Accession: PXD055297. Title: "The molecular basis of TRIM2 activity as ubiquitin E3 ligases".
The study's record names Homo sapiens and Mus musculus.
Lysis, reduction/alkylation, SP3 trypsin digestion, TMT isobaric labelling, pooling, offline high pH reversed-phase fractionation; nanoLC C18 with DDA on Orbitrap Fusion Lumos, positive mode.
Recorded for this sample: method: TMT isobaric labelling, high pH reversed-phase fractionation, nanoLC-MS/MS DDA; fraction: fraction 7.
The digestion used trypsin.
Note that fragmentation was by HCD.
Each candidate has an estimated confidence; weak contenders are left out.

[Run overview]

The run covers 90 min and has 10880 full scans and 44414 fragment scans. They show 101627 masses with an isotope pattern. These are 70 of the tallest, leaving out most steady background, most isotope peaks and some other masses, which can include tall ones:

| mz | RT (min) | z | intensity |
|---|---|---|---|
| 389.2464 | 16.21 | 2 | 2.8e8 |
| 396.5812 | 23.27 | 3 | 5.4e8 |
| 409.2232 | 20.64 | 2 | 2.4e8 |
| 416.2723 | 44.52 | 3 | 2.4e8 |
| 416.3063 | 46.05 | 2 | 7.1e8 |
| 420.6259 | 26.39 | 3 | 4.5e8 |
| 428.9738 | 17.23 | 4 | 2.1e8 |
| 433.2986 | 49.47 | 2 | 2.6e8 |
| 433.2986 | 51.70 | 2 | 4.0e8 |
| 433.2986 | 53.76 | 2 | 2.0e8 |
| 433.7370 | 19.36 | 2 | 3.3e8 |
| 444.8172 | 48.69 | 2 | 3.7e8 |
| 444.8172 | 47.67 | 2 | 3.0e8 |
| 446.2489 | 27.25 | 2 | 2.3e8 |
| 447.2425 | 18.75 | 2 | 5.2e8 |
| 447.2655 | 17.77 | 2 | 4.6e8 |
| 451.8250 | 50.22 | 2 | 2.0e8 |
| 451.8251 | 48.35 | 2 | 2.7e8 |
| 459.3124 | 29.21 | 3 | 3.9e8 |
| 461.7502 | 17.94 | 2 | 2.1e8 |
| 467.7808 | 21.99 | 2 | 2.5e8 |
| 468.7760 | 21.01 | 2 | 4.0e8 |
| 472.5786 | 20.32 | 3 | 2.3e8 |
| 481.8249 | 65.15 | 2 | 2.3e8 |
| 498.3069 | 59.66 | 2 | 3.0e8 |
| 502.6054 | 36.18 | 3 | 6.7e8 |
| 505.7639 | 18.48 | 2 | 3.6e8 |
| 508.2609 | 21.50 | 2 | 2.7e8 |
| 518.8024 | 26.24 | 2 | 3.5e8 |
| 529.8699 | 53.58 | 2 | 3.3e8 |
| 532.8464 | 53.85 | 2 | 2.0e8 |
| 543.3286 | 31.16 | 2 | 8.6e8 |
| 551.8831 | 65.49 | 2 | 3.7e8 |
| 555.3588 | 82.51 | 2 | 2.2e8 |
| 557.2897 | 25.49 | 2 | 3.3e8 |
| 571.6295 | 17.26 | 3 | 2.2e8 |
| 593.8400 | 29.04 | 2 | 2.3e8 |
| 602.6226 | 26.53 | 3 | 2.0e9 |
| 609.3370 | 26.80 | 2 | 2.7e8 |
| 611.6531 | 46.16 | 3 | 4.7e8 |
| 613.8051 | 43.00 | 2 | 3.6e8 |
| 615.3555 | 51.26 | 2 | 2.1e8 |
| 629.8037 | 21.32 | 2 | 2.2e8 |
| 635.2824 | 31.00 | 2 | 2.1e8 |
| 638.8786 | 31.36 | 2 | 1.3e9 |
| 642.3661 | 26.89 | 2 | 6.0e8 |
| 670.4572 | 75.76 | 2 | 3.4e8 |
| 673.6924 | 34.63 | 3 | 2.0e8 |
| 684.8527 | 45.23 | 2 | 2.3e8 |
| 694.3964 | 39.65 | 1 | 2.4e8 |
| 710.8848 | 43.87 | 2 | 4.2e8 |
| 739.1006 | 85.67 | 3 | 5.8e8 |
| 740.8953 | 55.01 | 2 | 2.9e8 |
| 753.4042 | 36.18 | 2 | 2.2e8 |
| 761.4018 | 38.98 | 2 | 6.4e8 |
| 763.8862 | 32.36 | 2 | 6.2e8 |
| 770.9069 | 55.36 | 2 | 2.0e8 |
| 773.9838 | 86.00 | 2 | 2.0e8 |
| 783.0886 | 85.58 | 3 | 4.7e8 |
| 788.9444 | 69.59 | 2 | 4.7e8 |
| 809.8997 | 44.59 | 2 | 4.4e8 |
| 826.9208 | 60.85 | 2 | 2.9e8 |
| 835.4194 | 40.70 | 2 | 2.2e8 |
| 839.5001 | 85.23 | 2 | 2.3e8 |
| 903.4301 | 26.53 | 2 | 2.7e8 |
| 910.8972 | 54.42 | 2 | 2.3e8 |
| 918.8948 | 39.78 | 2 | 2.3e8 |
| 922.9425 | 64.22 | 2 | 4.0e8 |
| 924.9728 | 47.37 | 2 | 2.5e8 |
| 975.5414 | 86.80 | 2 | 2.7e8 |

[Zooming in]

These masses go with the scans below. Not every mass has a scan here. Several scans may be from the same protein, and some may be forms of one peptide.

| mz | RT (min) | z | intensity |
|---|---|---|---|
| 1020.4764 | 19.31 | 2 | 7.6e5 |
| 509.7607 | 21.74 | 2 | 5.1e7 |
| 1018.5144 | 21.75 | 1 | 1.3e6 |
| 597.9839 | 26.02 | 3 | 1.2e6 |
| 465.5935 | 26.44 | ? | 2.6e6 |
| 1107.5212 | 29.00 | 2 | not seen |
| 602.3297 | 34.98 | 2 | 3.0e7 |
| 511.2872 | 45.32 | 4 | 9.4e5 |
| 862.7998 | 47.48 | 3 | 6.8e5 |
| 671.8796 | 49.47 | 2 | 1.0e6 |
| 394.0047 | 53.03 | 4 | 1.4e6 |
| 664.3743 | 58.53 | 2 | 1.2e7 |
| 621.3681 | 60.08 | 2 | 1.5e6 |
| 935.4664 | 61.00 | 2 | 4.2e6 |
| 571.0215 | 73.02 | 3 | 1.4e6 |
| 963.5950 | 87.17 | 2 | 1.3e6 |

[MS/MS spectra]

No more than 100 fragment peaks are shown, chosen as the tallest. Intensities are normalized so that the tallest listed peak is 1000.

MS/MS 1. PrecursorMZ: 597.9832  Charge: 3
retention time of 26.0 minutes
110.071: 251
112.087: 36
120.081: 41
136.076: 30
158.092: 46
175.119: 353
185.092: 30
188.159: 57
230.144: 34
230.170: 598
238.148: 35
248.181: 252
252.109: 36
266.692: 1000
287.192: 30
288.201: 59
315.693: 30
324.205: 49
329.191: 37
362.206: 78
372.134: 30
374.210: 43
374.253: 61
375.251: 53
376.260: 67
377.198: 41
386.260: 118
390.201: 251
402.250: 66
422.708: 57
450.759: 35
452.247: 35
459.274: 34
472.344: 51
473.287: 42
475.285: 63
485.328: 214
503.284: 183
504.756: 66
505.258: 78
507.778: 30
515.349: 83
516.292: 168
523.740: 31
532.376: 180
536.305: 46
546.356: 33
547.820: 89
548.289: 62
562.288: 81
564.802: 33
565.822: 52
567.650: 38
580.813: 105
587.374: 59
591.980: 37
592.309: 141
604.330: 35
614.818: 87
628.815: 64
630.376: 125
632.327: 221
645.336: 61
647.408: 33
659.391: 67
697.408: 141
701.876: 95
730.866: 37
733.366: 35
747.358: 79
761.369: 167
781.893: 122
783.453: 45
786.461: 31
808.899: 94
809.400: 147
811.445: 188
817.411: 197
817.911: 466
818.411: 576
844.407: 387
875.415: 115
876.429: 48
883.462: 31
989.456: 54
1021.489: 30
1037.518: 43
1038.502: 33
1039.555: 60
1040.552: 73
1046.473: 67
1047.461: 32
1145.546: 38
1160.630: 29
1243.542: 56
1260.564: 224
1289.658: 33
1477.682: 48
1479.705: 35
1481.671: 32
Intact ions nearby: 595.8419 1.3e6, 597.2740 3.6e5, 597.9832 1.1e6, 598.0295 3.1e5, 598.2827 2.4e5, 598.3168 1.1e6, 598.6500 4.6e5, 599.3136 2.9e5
Suggested sequence: [TMT6plex]-C[Carbamidomethyl]IEENNGVDK[TMT6plex]R
Estimated confidence: 80%
Alternative assignments: [TMT6plex]-C[Carbamidomethyl]LEENNGVDK[TMT6plex]R, 15%
Mass alone cannot separate the I and L versions.
Labelled peaks for the leading candidate: 175.12 (y1), 532.38 (y2), 266.69 (y2++), 647.41 (y3), 324.21 (y3++), 402.25 (y5++), 459.27 (y6++), 516.29 (y7++), 1160.63 (y8), 580.81 (y8++), 1289.66 (y9), 645.34 (y9++), 701.88 (y10++), 390.20 (b1), 503.28 (b2), 632.33 (b3), 761.37 (b4), 875.42 (b5), 989.46 (b6), 1046.47 (b7), 1145.55 (b8), 1260.56 (b9), 158.09 (y1-NH3), 515.35 (y2-NH3), 630.38 (y3-NH3), 315.69 (y3-NH3++), 786.46 (y5-NH3), 450.76 (y6-NH3++), 507.78 (y7-NH3++), 1243.54 (b9-NH3), 362.21 (a1), 475.29 (a2), 604.33 (a3), 591.98 (precursor-H2O+++), 592.31 (precursor-NH3+++), 112.09 (immonium R-NH3), 230.17 (intact tag)

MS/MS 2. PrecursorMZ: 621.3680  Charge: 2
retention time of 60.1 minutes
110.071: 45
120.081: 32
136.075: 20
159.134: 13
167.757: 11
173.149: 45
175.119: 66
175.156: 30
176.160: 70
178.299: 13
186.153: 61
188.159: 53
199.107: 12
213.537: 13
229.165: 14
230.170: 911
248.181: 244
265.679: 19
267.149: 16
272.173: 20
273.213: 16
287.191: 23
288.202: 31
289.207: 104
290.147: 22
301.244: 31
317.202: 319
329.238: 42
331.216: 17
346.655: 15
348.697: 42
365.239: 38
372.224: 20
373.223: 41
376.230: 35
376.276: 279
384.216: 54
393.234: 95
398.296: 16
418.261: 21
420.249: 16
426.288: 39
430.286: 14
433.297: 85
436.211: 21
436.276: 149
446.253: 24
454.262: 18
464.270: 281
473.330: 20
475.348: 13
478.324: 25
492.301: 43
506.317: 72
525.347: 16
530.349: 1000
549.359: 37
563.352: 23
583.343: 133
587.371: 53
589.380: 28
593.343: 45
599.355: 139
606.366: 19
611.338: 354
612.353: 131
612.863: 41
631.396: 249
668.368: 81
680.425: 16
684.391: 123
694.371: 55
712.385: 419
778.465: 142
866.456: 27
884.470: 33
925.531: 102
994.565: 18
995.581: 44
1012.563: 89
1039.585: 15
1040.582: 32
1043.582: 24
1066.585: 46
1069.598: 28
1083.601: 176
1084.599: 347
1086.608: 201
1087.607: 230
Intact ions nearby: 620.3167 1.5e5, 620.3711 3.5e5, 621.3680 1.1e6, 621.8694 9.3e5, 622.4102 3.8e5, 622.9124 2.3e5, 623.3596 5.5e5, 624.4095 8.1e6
Suggested sequence: [TMT6plex]-SFFTPGK[TMT6plex]
Estimated confidence: 99%
Alternative assignments: none found
Labelled peaks: 376.28 (y1), 433.30 (y2), 530.35 (y3), 631.40 (y4), 778.47 (y5), 925.53 (y6), 317.20 (b1), 464.27 (b2), 611.34 (b3), 712.39 (b4), 866.46 (b6), 454.26 (y6-H2O++), 694.37 (b4-H2O), 289.21 (a1), 436.28 (a2), 583.34 (a3), 684.39 (a4), 199.11 (internal-TP), 120.08 (immonium F), 230.17 (intact tag)

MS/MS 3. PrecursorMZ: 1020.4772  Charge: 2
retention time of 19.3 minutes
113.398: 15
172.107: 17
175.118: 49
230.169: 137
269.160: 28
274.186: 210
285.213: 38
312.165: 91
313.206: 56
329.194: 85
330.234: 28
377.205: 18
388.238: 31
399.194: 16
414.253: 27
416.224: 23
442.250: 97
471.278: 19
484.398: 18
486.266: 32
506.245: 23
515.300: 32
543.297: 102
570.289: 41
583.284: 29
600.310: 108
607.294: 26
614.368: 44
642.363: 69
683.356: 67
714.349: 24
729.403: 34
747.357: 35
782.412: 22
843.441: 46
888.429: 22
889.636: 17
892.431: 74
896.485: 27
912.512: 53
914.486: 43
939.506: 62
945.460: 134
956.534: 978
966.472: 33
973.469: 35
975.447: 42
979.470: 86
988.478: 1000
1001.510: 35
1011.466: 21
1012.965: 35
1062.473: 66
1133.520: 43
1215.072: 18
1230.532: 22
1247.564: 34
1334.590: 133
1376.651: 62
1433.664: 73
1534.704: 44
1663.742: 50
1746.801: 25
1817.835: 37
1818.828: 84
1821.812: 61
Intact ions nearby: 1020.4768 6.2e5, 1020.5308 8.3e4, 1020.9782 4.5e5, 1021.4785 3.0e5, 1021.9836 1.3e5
Suggested sequence: [TMT6plex]-M[Oxidation]ETVSNASSSSNPSSPGR
Estimated confidence: 99%
Alternative assignments: none found
Labelled peaks: 175.12 (y1), 329.19 (y3), 416.22 (y4), 600.31 (y6), 714.35 (y7), 888.43 (y9), 975.45 (y10), 1062.47 (y11), 1133.52 (y12), 1247.56 (y13), 1334.59 (y14), 1433.66 (y15), 1534.70 (y16), 1663.74 (y17), 377.21 (b1), 506.25 (b2), 607.29 (b3), 312.17 (y3-NH3), 399.19 (y4-NH3), 583.28 (y6-NH3), 1230.53 (y13-NH3), 442.25 (b2-CH4SO), 543.30 (b3-CH4SO), 642.36 (b4-CH4SO), 843.44 (b6-CH4SO), 1001.51 (b8-CH4SO), 1376.65 (b12-CH4SO), 988.48 (precursor-CH4SO++), 1011.47 (precursor-H2O++), 230.17 (intact tag)

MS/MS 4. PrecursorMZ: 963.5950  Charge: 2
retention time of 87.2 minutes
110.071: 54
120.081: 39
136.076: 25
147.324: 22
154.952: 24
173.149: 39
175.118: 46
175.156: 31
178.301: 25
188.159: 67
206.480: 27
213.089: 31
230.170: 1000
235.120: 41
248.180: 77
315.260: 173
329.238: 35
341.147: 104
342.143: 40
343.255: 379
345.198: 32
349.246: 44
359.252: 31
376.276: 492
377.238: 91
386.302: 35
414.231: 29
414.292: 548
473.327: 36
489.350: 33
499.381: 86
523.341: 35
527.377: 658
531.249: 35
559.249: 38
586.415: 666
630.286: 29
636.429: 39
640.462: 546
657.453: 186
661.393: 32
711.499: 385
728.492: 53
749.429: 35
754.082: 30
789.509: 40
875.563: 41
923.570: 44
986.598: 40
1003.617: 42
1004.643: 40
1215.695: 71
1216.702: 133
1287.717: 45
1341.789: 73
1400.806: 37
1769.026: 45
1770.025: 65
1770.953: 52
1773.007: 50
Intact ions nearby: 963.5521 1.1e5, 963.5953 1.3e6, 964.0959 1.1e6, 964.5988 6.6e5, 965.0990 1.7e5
Suggested sequence: [TMT6plex]-IALLAPDQFAAPLK[TMT6plex]
Estimated confidence: 99%
Alternative assignments: none found
Labelled peaks: 376.28 (y1), 586.42 (y3), 657.45 (y4), 728.49 (y5), 875.56 (y6), 1003.62 (y7), 1215.70 (y9), 343.26 (b1), 414.29 (b2), 527.38 (b3), 640.46 (b4), 711.50 (b5), 359.25 (y1-NH3), 986.60 (y7-NH3), 315.26 (a1), 386.30 (a2), 499.38 (a3), 213.09 (internal-PD), 341.15 (internal-PDQ), 630.29 (internal-PDQFAA), 120.08 (immonium F), 230.17 (intact tag)

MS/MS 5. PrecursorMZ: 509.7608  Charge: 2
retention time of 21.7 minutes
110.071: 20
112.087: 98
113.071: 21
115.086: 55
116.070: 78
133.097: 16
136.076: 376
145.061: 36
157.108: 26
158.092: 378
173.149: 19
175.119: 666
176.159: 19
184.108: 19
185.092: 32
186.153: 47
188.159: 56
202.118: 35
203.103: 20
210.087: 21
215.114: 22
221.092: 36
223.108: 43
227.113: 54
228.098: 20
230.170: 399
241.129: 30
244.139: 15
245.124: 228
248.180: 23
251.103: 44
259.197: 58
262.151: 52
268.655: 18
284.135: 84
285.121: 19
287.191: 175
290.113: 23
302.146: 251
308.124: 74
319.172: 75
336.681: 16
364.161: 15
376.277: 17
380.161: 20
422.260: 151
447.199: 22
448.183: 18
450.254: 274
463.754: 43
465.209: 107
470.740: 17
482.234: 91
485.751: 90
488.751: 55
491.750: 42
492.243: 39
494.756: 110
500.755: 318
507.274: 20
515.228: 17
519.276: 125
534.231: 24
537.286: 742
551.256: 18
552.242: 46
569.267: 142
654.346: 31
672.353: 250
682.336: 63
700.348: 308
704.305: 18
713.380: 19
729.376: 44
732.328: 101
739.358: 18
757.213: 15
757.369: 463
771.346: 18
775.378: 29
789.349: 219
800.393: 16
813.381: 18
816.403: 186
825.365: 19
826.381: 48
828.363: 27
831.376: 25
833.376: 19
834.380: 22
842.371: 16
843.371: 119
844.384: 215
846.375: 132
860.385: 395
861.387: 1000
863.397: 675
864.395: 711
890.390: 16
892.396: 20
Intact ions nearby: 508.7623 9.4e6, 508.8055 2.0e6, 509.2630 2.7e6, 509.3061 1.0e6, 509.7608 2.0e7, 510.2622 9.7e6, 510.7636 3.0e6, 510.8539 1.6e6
Suggested sequence: [TMT6plex]-GYSYGSR
Estimated confidence: 99%
Alternative assignments: none found
Labelled peaks: 175.12 (y1), 262.15 (y2), 319.17 (y3), 482.23 (y4), 569.27 (y5), 732.33 (y6), 287.19 (b1), 450.25 (b2), 537.29 (b3), 700.35 (b4), 757.37 (b5), 157.11 (y1-H2O), 158.09 (y1-NH3), 244.14 (y2-H2O), 245.12 (y2-NH3), 302.15 (y3-NH3), 465.21 (y4-NH3), 551.26 (y5-H2O), 552.24 (y5-NH3), 519.28 (b3-H2O), 682.34 (b4-H2O), 739.36 (b5-H2O), 259.20 (a1), 422.26 (a2), 672.35 (a4), 729.38 (a5), 500.76 (precursor-H2O++), 145.06 (internal-GS), 221.09 (internal-YG), 223.11 (internal-YS-CO), 251.10 (internal-YS), 290.11 (internal-SYG-H2O), 308.12 (internal-SYG), 112.09 (immonium R-NH3), 136.08 (immonium Y), 230.17 (intact tag)

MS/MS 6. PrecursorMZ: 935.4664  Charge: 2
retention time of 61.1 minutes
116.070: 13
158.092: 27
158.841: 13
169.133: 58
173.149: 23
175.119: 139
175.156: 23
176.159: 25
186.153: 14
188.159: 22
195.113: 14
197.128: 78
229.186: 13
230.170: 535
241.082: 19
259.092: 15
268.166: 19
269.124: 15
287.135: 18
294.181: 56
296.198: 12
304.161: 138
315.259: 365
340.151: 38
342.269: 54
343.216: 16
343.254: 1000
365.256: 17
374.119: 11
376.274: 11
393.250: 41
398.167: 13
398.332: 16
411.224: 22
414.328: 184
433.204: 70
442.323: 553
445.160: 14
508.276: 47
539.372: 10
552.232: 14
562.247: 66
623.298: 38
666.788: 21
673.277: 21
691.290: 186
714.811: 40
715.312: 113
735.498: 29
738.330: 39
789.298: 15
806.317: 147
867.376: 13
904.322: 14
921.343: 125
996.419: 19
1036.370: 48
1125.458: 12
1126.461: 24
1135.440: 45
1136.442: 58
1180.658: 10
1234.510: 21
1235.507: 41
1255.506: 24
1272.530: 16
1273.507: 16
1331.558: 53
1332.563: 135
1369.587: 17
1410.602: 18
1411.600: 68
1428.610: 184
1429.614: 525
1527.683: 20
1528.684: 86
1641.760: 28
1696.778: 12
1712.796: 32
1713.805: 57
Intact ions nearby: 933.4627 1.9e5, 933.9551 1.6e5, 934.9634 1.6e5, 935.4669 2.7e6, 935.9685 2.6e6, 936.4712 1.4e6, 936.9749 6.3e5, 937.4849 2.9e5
Suggested sequence: [TMT6plex]-LVPPVVDDDEEEER
Estimated confidence: 99%
Alternative assignments: none found
Labelled peaks: 175.12 (y1), 304.16 (y2), 433.20 (y3), 562.25 (y4), 691.29 (y5), 806.32 (y6), 921.34 (y7), 1036.37 (y8), 1135.44 (y9), 1234.51 (y10), 1331.56 (y11), 1428.61 (y12), 714.81 (y12++), 1527.68 (y13), 343.25 (b1), 442.32 (b2), 539.37 (b3), 735.50 (b5), 158.09 (y1-NH3), 287.14 (y2-NH3), 673.28 (y5-H2O), 904.32 (y7-NH3), 1410.60 (y12-H2O), 315.26 (a1), 414.33 (a2), 169.13 (internal-VP-CO), 195.11 (internal-PP), 197.13 (internal-VP), 241.08 (internal-EE-H2O), 259.09 (internal-EE), 294.18 (internal-VPP), 296.20 (internal-PVV), 374.12 (internal-DEE), 393.25 (internal-VPPV), 411.22 (internal-PVVD), 445.16 (internal-VDDD), 508.28 (internal-PPVVD), 230.17 (intact tag), 1136.44 (y9 13C)

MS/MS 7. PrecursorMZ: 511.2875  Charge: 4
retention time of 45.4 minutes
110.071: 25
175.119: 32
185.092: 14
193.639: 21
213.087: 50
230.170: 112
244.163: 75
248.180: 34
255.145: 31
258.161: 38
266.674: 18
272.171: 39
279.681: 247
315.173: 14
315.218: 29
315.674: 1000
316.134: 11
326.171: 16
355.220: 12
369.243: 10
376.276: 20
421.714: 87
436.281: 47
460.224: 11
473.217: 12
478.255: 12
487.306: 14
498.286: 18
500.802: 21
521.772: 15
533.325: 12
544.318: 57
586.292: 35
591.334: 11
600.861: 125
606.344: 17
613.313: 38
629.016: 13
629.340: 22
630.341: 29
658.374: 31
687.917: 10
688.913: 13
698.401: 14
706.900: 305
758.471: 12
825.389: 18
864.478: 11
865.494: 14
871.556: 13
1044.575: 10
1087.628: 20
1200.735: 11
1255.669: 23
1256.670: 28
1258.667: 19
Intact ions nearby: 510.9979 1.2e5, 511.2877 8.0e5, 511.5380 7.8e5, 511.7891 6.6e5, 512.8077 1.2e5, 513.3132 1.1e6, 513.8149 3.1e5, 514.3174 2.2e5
Suggested sequence: [TMT6plex]-REDPDLSELEK[TMT6plex]PR
Estimated confidence: 99%
Alternative assignments: none found
Labelled peaks: 175.12 (y1), 272.17 (y2), 315.22 (y3++), 758.47 (y4), 871.56 (y5), 436.28 (y5++), 500.80 (y6++), 1087.63 (y7), 544.32 (y7++), 600.86 (y8++), 658.37 (y9++), 706.90 (y10++), 193.64 (b1++), 258.16 (b2++), 630.34 (b3), 315.67 (b3++), 421.71 (b5++), 478.26 (b6++), 521.77 (b7++), 586.29 (b8++), 255.15 (y2-NH3), 498.29 (b2-NH3), 613.31 (b3-NH3), 825.39 (b5-NH3), 185.09 (internal-DP-CO), 213.09 (internal-DP), 326.17 (internal-PDL), 487.31 (internal-EK[TMT6plex]), 230.17 (intact tag)

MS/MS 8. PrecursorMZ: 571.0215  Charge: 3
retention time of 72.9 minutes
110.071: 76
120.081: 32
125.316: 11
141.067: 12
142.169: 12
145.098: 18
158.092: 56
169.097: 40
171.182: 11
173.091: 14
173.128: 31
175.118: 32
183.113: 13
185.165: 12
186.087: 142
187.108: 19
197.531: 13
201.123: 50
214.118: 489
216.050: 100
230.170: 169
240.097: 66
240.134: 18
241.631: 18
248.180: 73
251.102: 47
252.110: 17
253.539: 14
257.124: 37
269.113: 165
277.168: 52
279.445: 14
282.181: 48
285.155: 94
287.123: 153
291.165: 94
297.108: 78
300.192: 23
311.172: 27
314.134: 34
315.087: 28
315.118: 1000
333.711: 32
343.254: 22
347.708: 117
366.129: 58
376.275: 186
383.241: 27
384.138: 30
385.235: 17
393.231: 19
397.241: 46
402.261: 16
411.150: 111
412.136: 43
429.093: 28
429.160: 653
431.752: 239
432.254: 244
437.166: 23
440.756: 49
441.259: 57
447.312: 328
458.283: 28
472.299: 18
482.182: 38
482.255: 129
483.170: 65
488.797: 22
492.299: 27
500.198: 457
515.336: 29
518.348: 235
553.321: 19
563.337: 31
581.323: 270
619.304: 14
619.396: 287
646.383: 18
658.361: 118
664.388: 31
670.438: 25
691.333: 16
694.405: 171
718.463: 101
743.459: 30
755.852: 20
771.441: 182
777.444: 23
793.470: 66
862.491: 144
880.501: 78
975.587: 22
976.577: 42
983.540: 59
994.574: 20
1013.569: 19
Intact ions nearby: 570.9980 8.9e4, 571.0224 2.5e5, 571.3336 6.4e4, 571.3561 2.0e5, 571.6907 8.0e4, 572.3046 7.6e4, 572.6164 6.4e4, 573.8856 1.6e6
Suggested sequence: [TMT6plex]-HDVIVSIVTAAK[TMT6plex]
Estimated confidence: 99%
Alternative assignments: none found
Labelled peaks: 376.28 (y1), 447.31 (y2), 518.35 (y3), 619.40 (y4), 718.46 (y5), 482.26 (b2), 241.63 (b2++), 581.32 (b3), 291.17 (b3++), 694.41 (b4), 347.71 (b4++), 793.47 (b5), 397.24 (b5++), 880.50 (b6), 440.76 (b6++), 862.49 (b6-H2O), 431.75 (b6-H2O++), 975.59 (b7-H2O), 282.18 (internal-IVS-H2O), 300.19 (internal-IVS), 110.07 (immonium H), 230.17 (intact tag), 432.25 (b6-H2O++ 13C)

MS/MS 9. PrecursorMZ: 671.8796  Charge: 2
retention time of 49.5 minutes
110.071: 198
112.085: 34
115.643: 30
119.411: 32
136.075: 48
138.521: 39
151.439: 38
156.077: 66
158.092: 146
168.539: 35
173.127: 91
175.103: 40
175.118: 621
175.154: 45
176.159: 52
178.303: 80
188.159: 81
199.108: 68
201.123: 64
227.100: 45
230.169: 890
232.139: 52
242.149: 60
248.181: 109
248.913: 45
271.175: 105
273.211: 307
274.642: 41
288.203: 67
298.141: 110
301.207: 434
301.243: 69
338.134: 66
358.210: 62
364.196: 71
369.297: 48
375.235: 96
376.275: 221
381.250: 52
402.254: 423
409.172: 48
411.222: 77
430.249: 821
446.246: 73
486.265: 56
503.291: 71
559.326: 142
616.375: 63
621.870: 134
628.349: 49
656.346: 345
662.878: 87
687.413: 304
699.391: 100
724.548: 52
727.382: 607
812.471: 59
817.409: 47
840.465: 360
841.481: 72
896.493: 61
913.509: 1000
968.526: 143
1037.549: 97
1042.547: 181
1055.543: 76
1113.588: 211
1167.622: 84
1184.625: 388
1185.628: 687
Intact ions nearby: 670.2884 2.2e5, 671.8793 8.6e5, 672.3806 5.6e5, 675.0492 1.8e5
Suggested sequence: [TMT6plex]-AEPEALQSLR
Estimated confidence: 99%
Alternative assignments: none found
Labelled peaks: 175.12 (y1), 288.20 (y2), 375.24 (y3), 503.29 (y4), 616.38 (y5), 687.41 (y6), 913.51 (y8), 1042.55 (y9), 301.21 (b1), 430.25 (b2), 656.35 (b4), 727.38 (b5), 840.47 (b6), 968.53 (b7), 1055.54 (b8), 158.09 (y1-NH3), 271.18 (y2-NH3), 358.21 (y3-NH3), 486.27 (y4-NH3), 896.49 (y8-NH3), 1037.55 (b8-H2O), 273.21 (a1), 402.25 (a2), 628.35 (a4), 699.39 (a5), 812.47 (a6), 662.88 (precursor-H2O++), 173.13 (internal-SL-CO), 199.11 (internal-EP-CO), 201.12 (internal-SL), 227.10 (internal-EP), 242.15 (internal-LQ), 298.14 (internal-PEA), 411.22 (internal-PEAL), 112.09 (immonium R-NH3), 230.17 (intact tag)

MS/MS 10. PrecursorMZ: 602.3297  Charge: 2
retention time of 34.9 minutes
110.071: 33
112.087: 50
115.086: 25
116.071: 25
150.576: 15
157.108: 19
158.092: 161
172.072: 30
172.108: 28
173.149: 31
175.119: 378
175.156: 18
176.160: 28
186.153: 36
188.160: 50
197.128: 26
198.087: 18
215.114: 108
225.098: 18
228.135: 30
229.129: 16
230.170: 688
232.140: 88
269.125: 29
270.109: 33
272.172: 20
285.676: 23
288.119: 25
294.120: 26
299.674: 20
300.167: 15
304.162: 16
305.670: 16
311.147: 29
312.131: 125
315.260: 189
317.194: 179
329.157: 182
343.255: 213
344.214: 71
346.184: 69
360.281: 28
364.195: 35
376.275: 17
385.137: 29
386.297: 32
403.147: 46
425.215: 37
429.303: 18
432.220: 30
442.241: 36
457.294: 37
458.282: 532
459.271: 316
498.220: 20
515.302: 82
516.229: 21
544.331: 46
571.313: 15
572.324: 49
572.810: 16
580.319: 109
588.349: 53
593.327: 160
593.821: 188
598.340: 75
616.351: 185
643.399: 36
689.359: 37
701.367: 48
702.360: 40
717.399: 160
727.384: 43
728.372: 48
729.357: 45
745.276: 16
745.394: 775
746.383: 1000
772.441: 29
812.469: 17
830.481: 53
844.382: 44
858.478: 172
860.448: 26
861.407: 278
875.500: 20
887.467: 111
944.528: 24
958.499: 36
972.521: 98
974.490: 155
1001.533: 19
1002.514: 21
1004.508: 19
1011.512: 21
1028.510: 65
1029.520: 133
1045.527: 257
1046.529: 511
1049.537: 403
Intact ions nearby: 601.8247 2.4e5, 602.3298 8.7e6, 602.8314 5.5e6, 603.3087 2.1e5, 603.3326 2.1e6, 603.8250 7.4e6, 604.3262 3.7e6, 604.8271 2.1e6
Suggested sequence: [TMT6plex]-LDGTEINGR
Estimated confidence: 99%
Alternative assignments: none found
Labelled peaks: 175.12 (y1), 232.14 (y2), 346.18 (y3), 459.27 (y4), 689.36 (y6), 746.38 (y7), 861.41 (y8), 343.26 (b1), 458.28 (b2), 515.30 (b3), 616.35 (b4), 745.39 (b5), 858.48 (b6), 972.52 (b7), 157.11 (y1-H2O), 158.09 (y1-NH3), 215.11 (y2-NH3), 329.16 (y3-NH3), 442.24 (y4-NH3), 728.37 (y7-H2O), 729.36 (y7-NH3), 844.38 (y8-NH3), 598.34 (b4-H2O), 727.38 (b5-H2O), 315.26 (a1), 717.40 (a5), 830.48 (a6), 944.53 (a7), 593.33 (precursor-H2O++), 593.82 (precursor-NH3++), 172.07 (internal-NG), 228.14 (internal-IN), 270.11 (internal-GTE-H2O), 288.12 (internal-GTE), 403.15 (internal-DGTE), 112.09 (immonium R-NH3), 230.17 (intact tag)

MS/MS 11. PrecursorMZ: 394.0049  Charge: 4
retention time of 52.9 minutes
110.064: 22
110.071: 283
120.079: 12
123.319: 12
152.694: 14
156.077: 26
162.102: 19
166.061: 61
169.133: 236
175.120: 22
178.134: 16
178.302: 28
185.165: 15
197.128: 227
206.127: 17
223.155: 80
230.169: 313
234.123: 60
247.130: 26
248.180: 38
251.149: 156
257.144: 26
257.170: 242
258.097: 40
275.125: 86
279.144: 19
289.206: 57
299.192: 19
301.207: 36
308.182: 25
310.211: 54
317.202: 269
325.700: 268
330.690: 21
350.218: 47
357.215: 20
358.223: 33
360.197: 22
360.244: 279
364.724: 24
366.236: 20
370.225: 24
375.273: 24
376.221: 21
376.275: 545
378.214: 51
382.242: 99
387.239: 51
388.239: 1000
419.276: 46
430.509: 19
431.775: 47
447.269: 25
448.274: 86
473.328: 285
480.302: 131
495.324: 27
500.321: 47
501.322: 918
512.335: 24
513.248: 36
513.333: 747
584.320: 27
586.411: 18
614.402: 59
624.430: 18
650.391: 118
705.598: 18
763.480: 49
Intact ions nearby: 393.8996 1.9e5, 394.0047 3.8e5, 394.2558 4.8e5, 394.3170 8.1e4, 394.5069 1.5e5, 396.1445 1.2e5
Suggested sequence: [TMT6plex]-SALLPVLHHK[TMT6plex]
Estimated confidence: 99%
Alternative assignments: none found
Labelled peaks: 376.28 (y1), 513.33 (y2), 257.17 (y2++), 650.39 (y3), 325.70 (y3++), 763.48 (y4), 382.24 (y4++), 431.78 (y5++), 480.30 (y6++), 317.20 (b1), 388.24 (b2), 501.32 (b3), 614.40 (b4), 495.32 (y2-H2O), 370.23 (b2-H2O), 289.21 (a1), 360.24 (a2), 473.33 (a3), 586.41 (a4), 169.13 (internal-PV-CO), 197.13 (internal-PV), 223.16 (internal-LH-CO), 247.13 (internal-HH-CO), 251.15 (internal-LH), 275.13 (internal-HH), 310.21 (internal-LPV), 350.22 (internal-VLH), 447.27 (internal-PVLH), 110.07 (immonium H), 230.17 (intact tag)

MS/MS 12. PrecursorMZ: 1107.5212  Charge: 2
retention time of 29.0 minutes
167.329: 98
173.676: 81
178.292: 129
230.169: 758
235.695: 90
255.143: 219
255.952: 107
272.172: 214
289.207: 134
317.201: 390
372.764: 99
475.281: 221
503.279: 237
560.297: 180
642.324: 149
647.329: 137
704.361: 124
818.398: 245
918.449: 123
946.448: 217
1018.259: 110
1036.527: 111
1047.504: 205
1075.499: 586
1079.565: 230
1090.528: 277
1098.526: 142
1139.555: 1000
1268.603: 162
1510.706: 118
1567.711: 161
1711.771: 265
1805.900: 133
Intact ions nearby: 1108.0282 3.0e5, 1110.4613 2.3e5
Suggested sequence: [TMT6plex]-SWGSGGGQEPGGSQAAGGGQPR
Estimated confidence: 90%
Alternative assignments: none found
Labelled peaks: 272.17 (y2), 642.32 (y7), 1139.56 (y13), 1268.60 (y14), 1510.71 (y17), 1567.71 (y18), 1711.77 (y20), 317.20 (b1), 503.28 (b2), 560.30 (b3), 647.33 (b4), 704.36 (b5), 818.40 (b7), 946.45 (b8), 1075.50 (b9), 255.14 (y2-NH3), 289.21 (a1), 475.28 (a2), 1047.50 (a9), 1098.53 (precursor-H2O++), 230.17 (intact tag)

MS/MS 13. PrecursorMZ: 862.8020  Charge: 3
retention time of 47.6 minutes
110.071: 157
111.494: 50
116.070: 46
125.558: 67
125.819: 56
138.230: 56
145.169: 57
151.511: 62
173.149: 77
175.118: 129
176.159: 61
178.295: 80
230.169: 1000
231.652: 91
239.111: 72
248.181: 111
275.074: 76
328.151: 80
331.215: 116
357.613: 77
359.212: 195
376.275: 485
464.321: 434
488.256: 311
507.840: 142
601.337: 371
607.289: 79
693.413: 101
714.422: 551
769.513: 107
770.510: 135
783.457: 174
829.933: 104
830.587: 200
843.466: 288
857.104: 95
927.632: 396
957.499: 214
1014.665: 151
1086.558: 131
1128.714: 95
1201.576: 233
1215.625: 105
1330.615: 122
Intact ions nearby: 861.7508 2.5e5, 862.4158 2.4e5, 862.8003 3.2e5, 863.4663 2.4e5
Suggested sequence: [TMT6plex]-EELLENEDEQNSPPK[TMT6plex]K[TMT6plex]
Estimated confidence: 99%
Alternative assignments: none found
Labelled peaks: 376.28 (y1), 830.59 (y3), 927.63 (y4), 464.32 (y4++), 1014.67 (y5), 507.84 (y5++), 1128.71 (y6), 693.41 (y8++), 359.21 (b1), 488.26 (b2), 601.34 (b3), 714.42 (b4), 843.47 (b5), 957.50 (b6), 1086.56 (b7), 1201.58 (b8), 1330.62 (b9), 331.22 (a1), 230.17 (intact tag)

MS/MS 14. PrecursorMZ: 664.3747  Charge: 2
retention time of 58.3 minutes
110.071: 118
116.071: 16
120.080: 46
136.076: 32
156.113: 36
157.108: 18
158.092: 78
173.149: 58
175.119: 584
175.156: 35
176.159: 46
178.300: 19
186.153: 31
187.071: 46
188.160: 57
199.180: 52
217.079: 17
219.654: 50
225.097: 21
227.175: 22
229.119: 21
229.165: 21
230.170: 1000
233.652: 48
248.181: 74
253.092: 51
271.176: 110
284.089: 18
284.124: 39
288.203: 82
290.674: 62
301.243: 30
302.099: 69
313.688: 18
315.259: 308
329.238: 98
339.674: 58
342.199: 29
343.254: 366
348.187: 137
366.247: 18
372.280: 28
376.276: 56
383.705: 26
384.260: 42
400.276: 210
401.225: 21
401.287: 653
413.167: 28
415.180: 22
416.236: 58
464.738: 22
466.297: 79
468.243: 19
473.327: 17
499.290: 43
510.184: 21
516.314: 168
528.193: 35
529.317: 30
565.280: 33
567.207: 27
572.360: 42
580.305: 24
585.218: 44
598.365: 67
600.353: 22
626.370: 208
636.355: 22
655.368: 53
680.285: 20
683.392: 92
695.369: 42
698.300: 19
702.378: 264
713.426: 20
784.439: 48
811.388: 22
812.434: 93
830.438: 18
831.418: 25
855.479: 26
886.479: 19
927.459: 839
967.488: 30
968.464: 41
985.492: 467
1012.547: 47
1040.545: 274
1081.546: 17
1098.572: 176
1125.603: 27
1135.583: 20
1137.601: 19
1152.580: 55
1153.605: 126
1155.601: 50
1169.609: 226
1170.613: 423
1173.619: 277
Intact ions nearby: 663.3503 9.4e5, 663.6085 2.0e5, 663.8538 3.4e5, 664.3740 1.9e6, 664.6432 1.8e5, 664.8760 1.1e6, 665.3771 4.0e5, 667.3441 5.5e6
Suggested sequence: [TMT6plex]-LGPEGEDLIR
Estimated confidence: 99%
Alternative assignments: none found
Labelled peaks: 175.12 (y1), 288.20 (y2), 401.29 (y3), 516.31 (y4), 702.38 (y6), 831.42 (y7), 464.74 (y8++), 985.49 (y9), 343.25 (b1), 400.28 (b2), 626.37 (b4), 683.39 (b5), 812.43 (b6), 927.46 (b7), 1040.55 (b8), 157.11 (y1-H2O), 158.09 (y1-NH3), 271.18 (y2-NH3), 384.26 (y3-NH3), 499.29 (y4-NH3), 967.49 (y9-H2O), 968.46 (y9-NH3), 315.26 (a1), 372.28 (a2), 784.44 (a6), 1012.55 (a8), 655.37 (precursor-H2O++), 187.07 (internal-EG), 199.18 (internal-LI-CO), 227.18 (internal-LI), 229.12 (internal-DL), 284.09 (internal-GED-H2O), 284.12 (internal-GPE), 302.10 (internal-GED), 342.20 (internal-DLI), 413.17 (internal-PEGE), 415.18 (internal-GEDL), 528.19 (internal-PEGED), 230.17 (intact tag)

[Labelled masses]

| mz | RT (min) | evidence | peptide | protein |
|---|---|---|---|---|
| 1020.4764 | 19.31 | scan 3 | [TMT6plex]-M[Oxidation]ETVSNASSSSNPSSPGR | Pds5b |
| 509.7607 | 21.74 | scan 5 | [TMT6plex]-GYSYGSR | Srsf6 |
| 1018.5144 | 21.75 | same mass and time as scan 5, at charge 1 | [TMT6plex]-GYSYGSR | Srsf6 |
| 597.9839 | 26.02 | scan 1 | [TMT6plex]-C[Carbamidomethyl]IEENNGVDK[TMT6plex]R (I or L uncertain) | Slc1a4 (or a close relative) |
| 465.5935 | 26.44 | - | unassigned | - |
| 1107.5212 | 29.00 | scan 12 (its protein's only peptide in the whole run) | [TMT6plex]-SWGSGGGQEPGGSQAAGGGQPR | Rell2 (rests on one peptide) |
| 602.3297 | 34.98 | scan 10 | [TMT6plex]-LDGTEINGR | Srsf6 |
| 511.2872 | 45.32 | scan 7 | [TMT6plex]-REDPDLSELEK[TMT6plex]PR | Pds5b |
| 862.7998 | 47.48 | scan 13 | [TMT6plex]-EELLENEDEQNSPPK[TMT6plex]K[TMT6plex] | Pds5b |
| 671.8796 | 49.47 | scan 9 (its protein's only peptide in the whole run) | [TMT6plex]-AEPEALQSLR | Msl3 (rests on one peptide) |
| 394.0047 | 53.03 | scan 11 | [TMT6plex]-SALLPVLHHK[TMT6plex] | Pds5b |
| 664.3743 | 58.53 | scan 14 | [TMT6plex]-LGPEGEDLIR | Slc1a4 |
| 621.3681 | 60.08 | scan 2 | [TMT6plex]-SFFTPGK[TMT6plex] | Pds5b |
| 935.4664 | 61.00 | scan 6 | [TMT6plex]-LVPPVVDDDEEEER | Pds5b |
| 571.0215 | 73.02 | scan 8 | [TMT6plex]-HDVIVSIVTAAK[TMT6plex] | Pds5b |
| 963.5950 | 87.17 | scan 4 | [TMT6plex]-IALLAPDQFAAPLK[TMT6plex] | Pds5b |

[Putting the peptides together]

- Scans 1 and 14: 2 peptides of Neutral amino acid transporter A (Slc1a4, O35874). These scans cover residues 240-249 and 355-365 of its 532 residues. 1 of the peptides could also come from a close relative.
- Scans 2, 3, 4, 6, 7, 8, 11 and 13: 8 peptides of Sister chromatid cohesion protein PDS5 homolog B (Pds5b, Q4VA53). These scans cover residues 368-379, 708-717, 773-786, 1118-1124, 1152-1169, 1201-1213, 1270-1285 and 1317-1330 of its 1446 residues.
- Scans 5 and 10: 2 peptides of Serine/arginine-rich splicing factor 6 (Srsf6, Q3TWW8). These scans cover residues 79-85 and 166-174 of its 339 residues.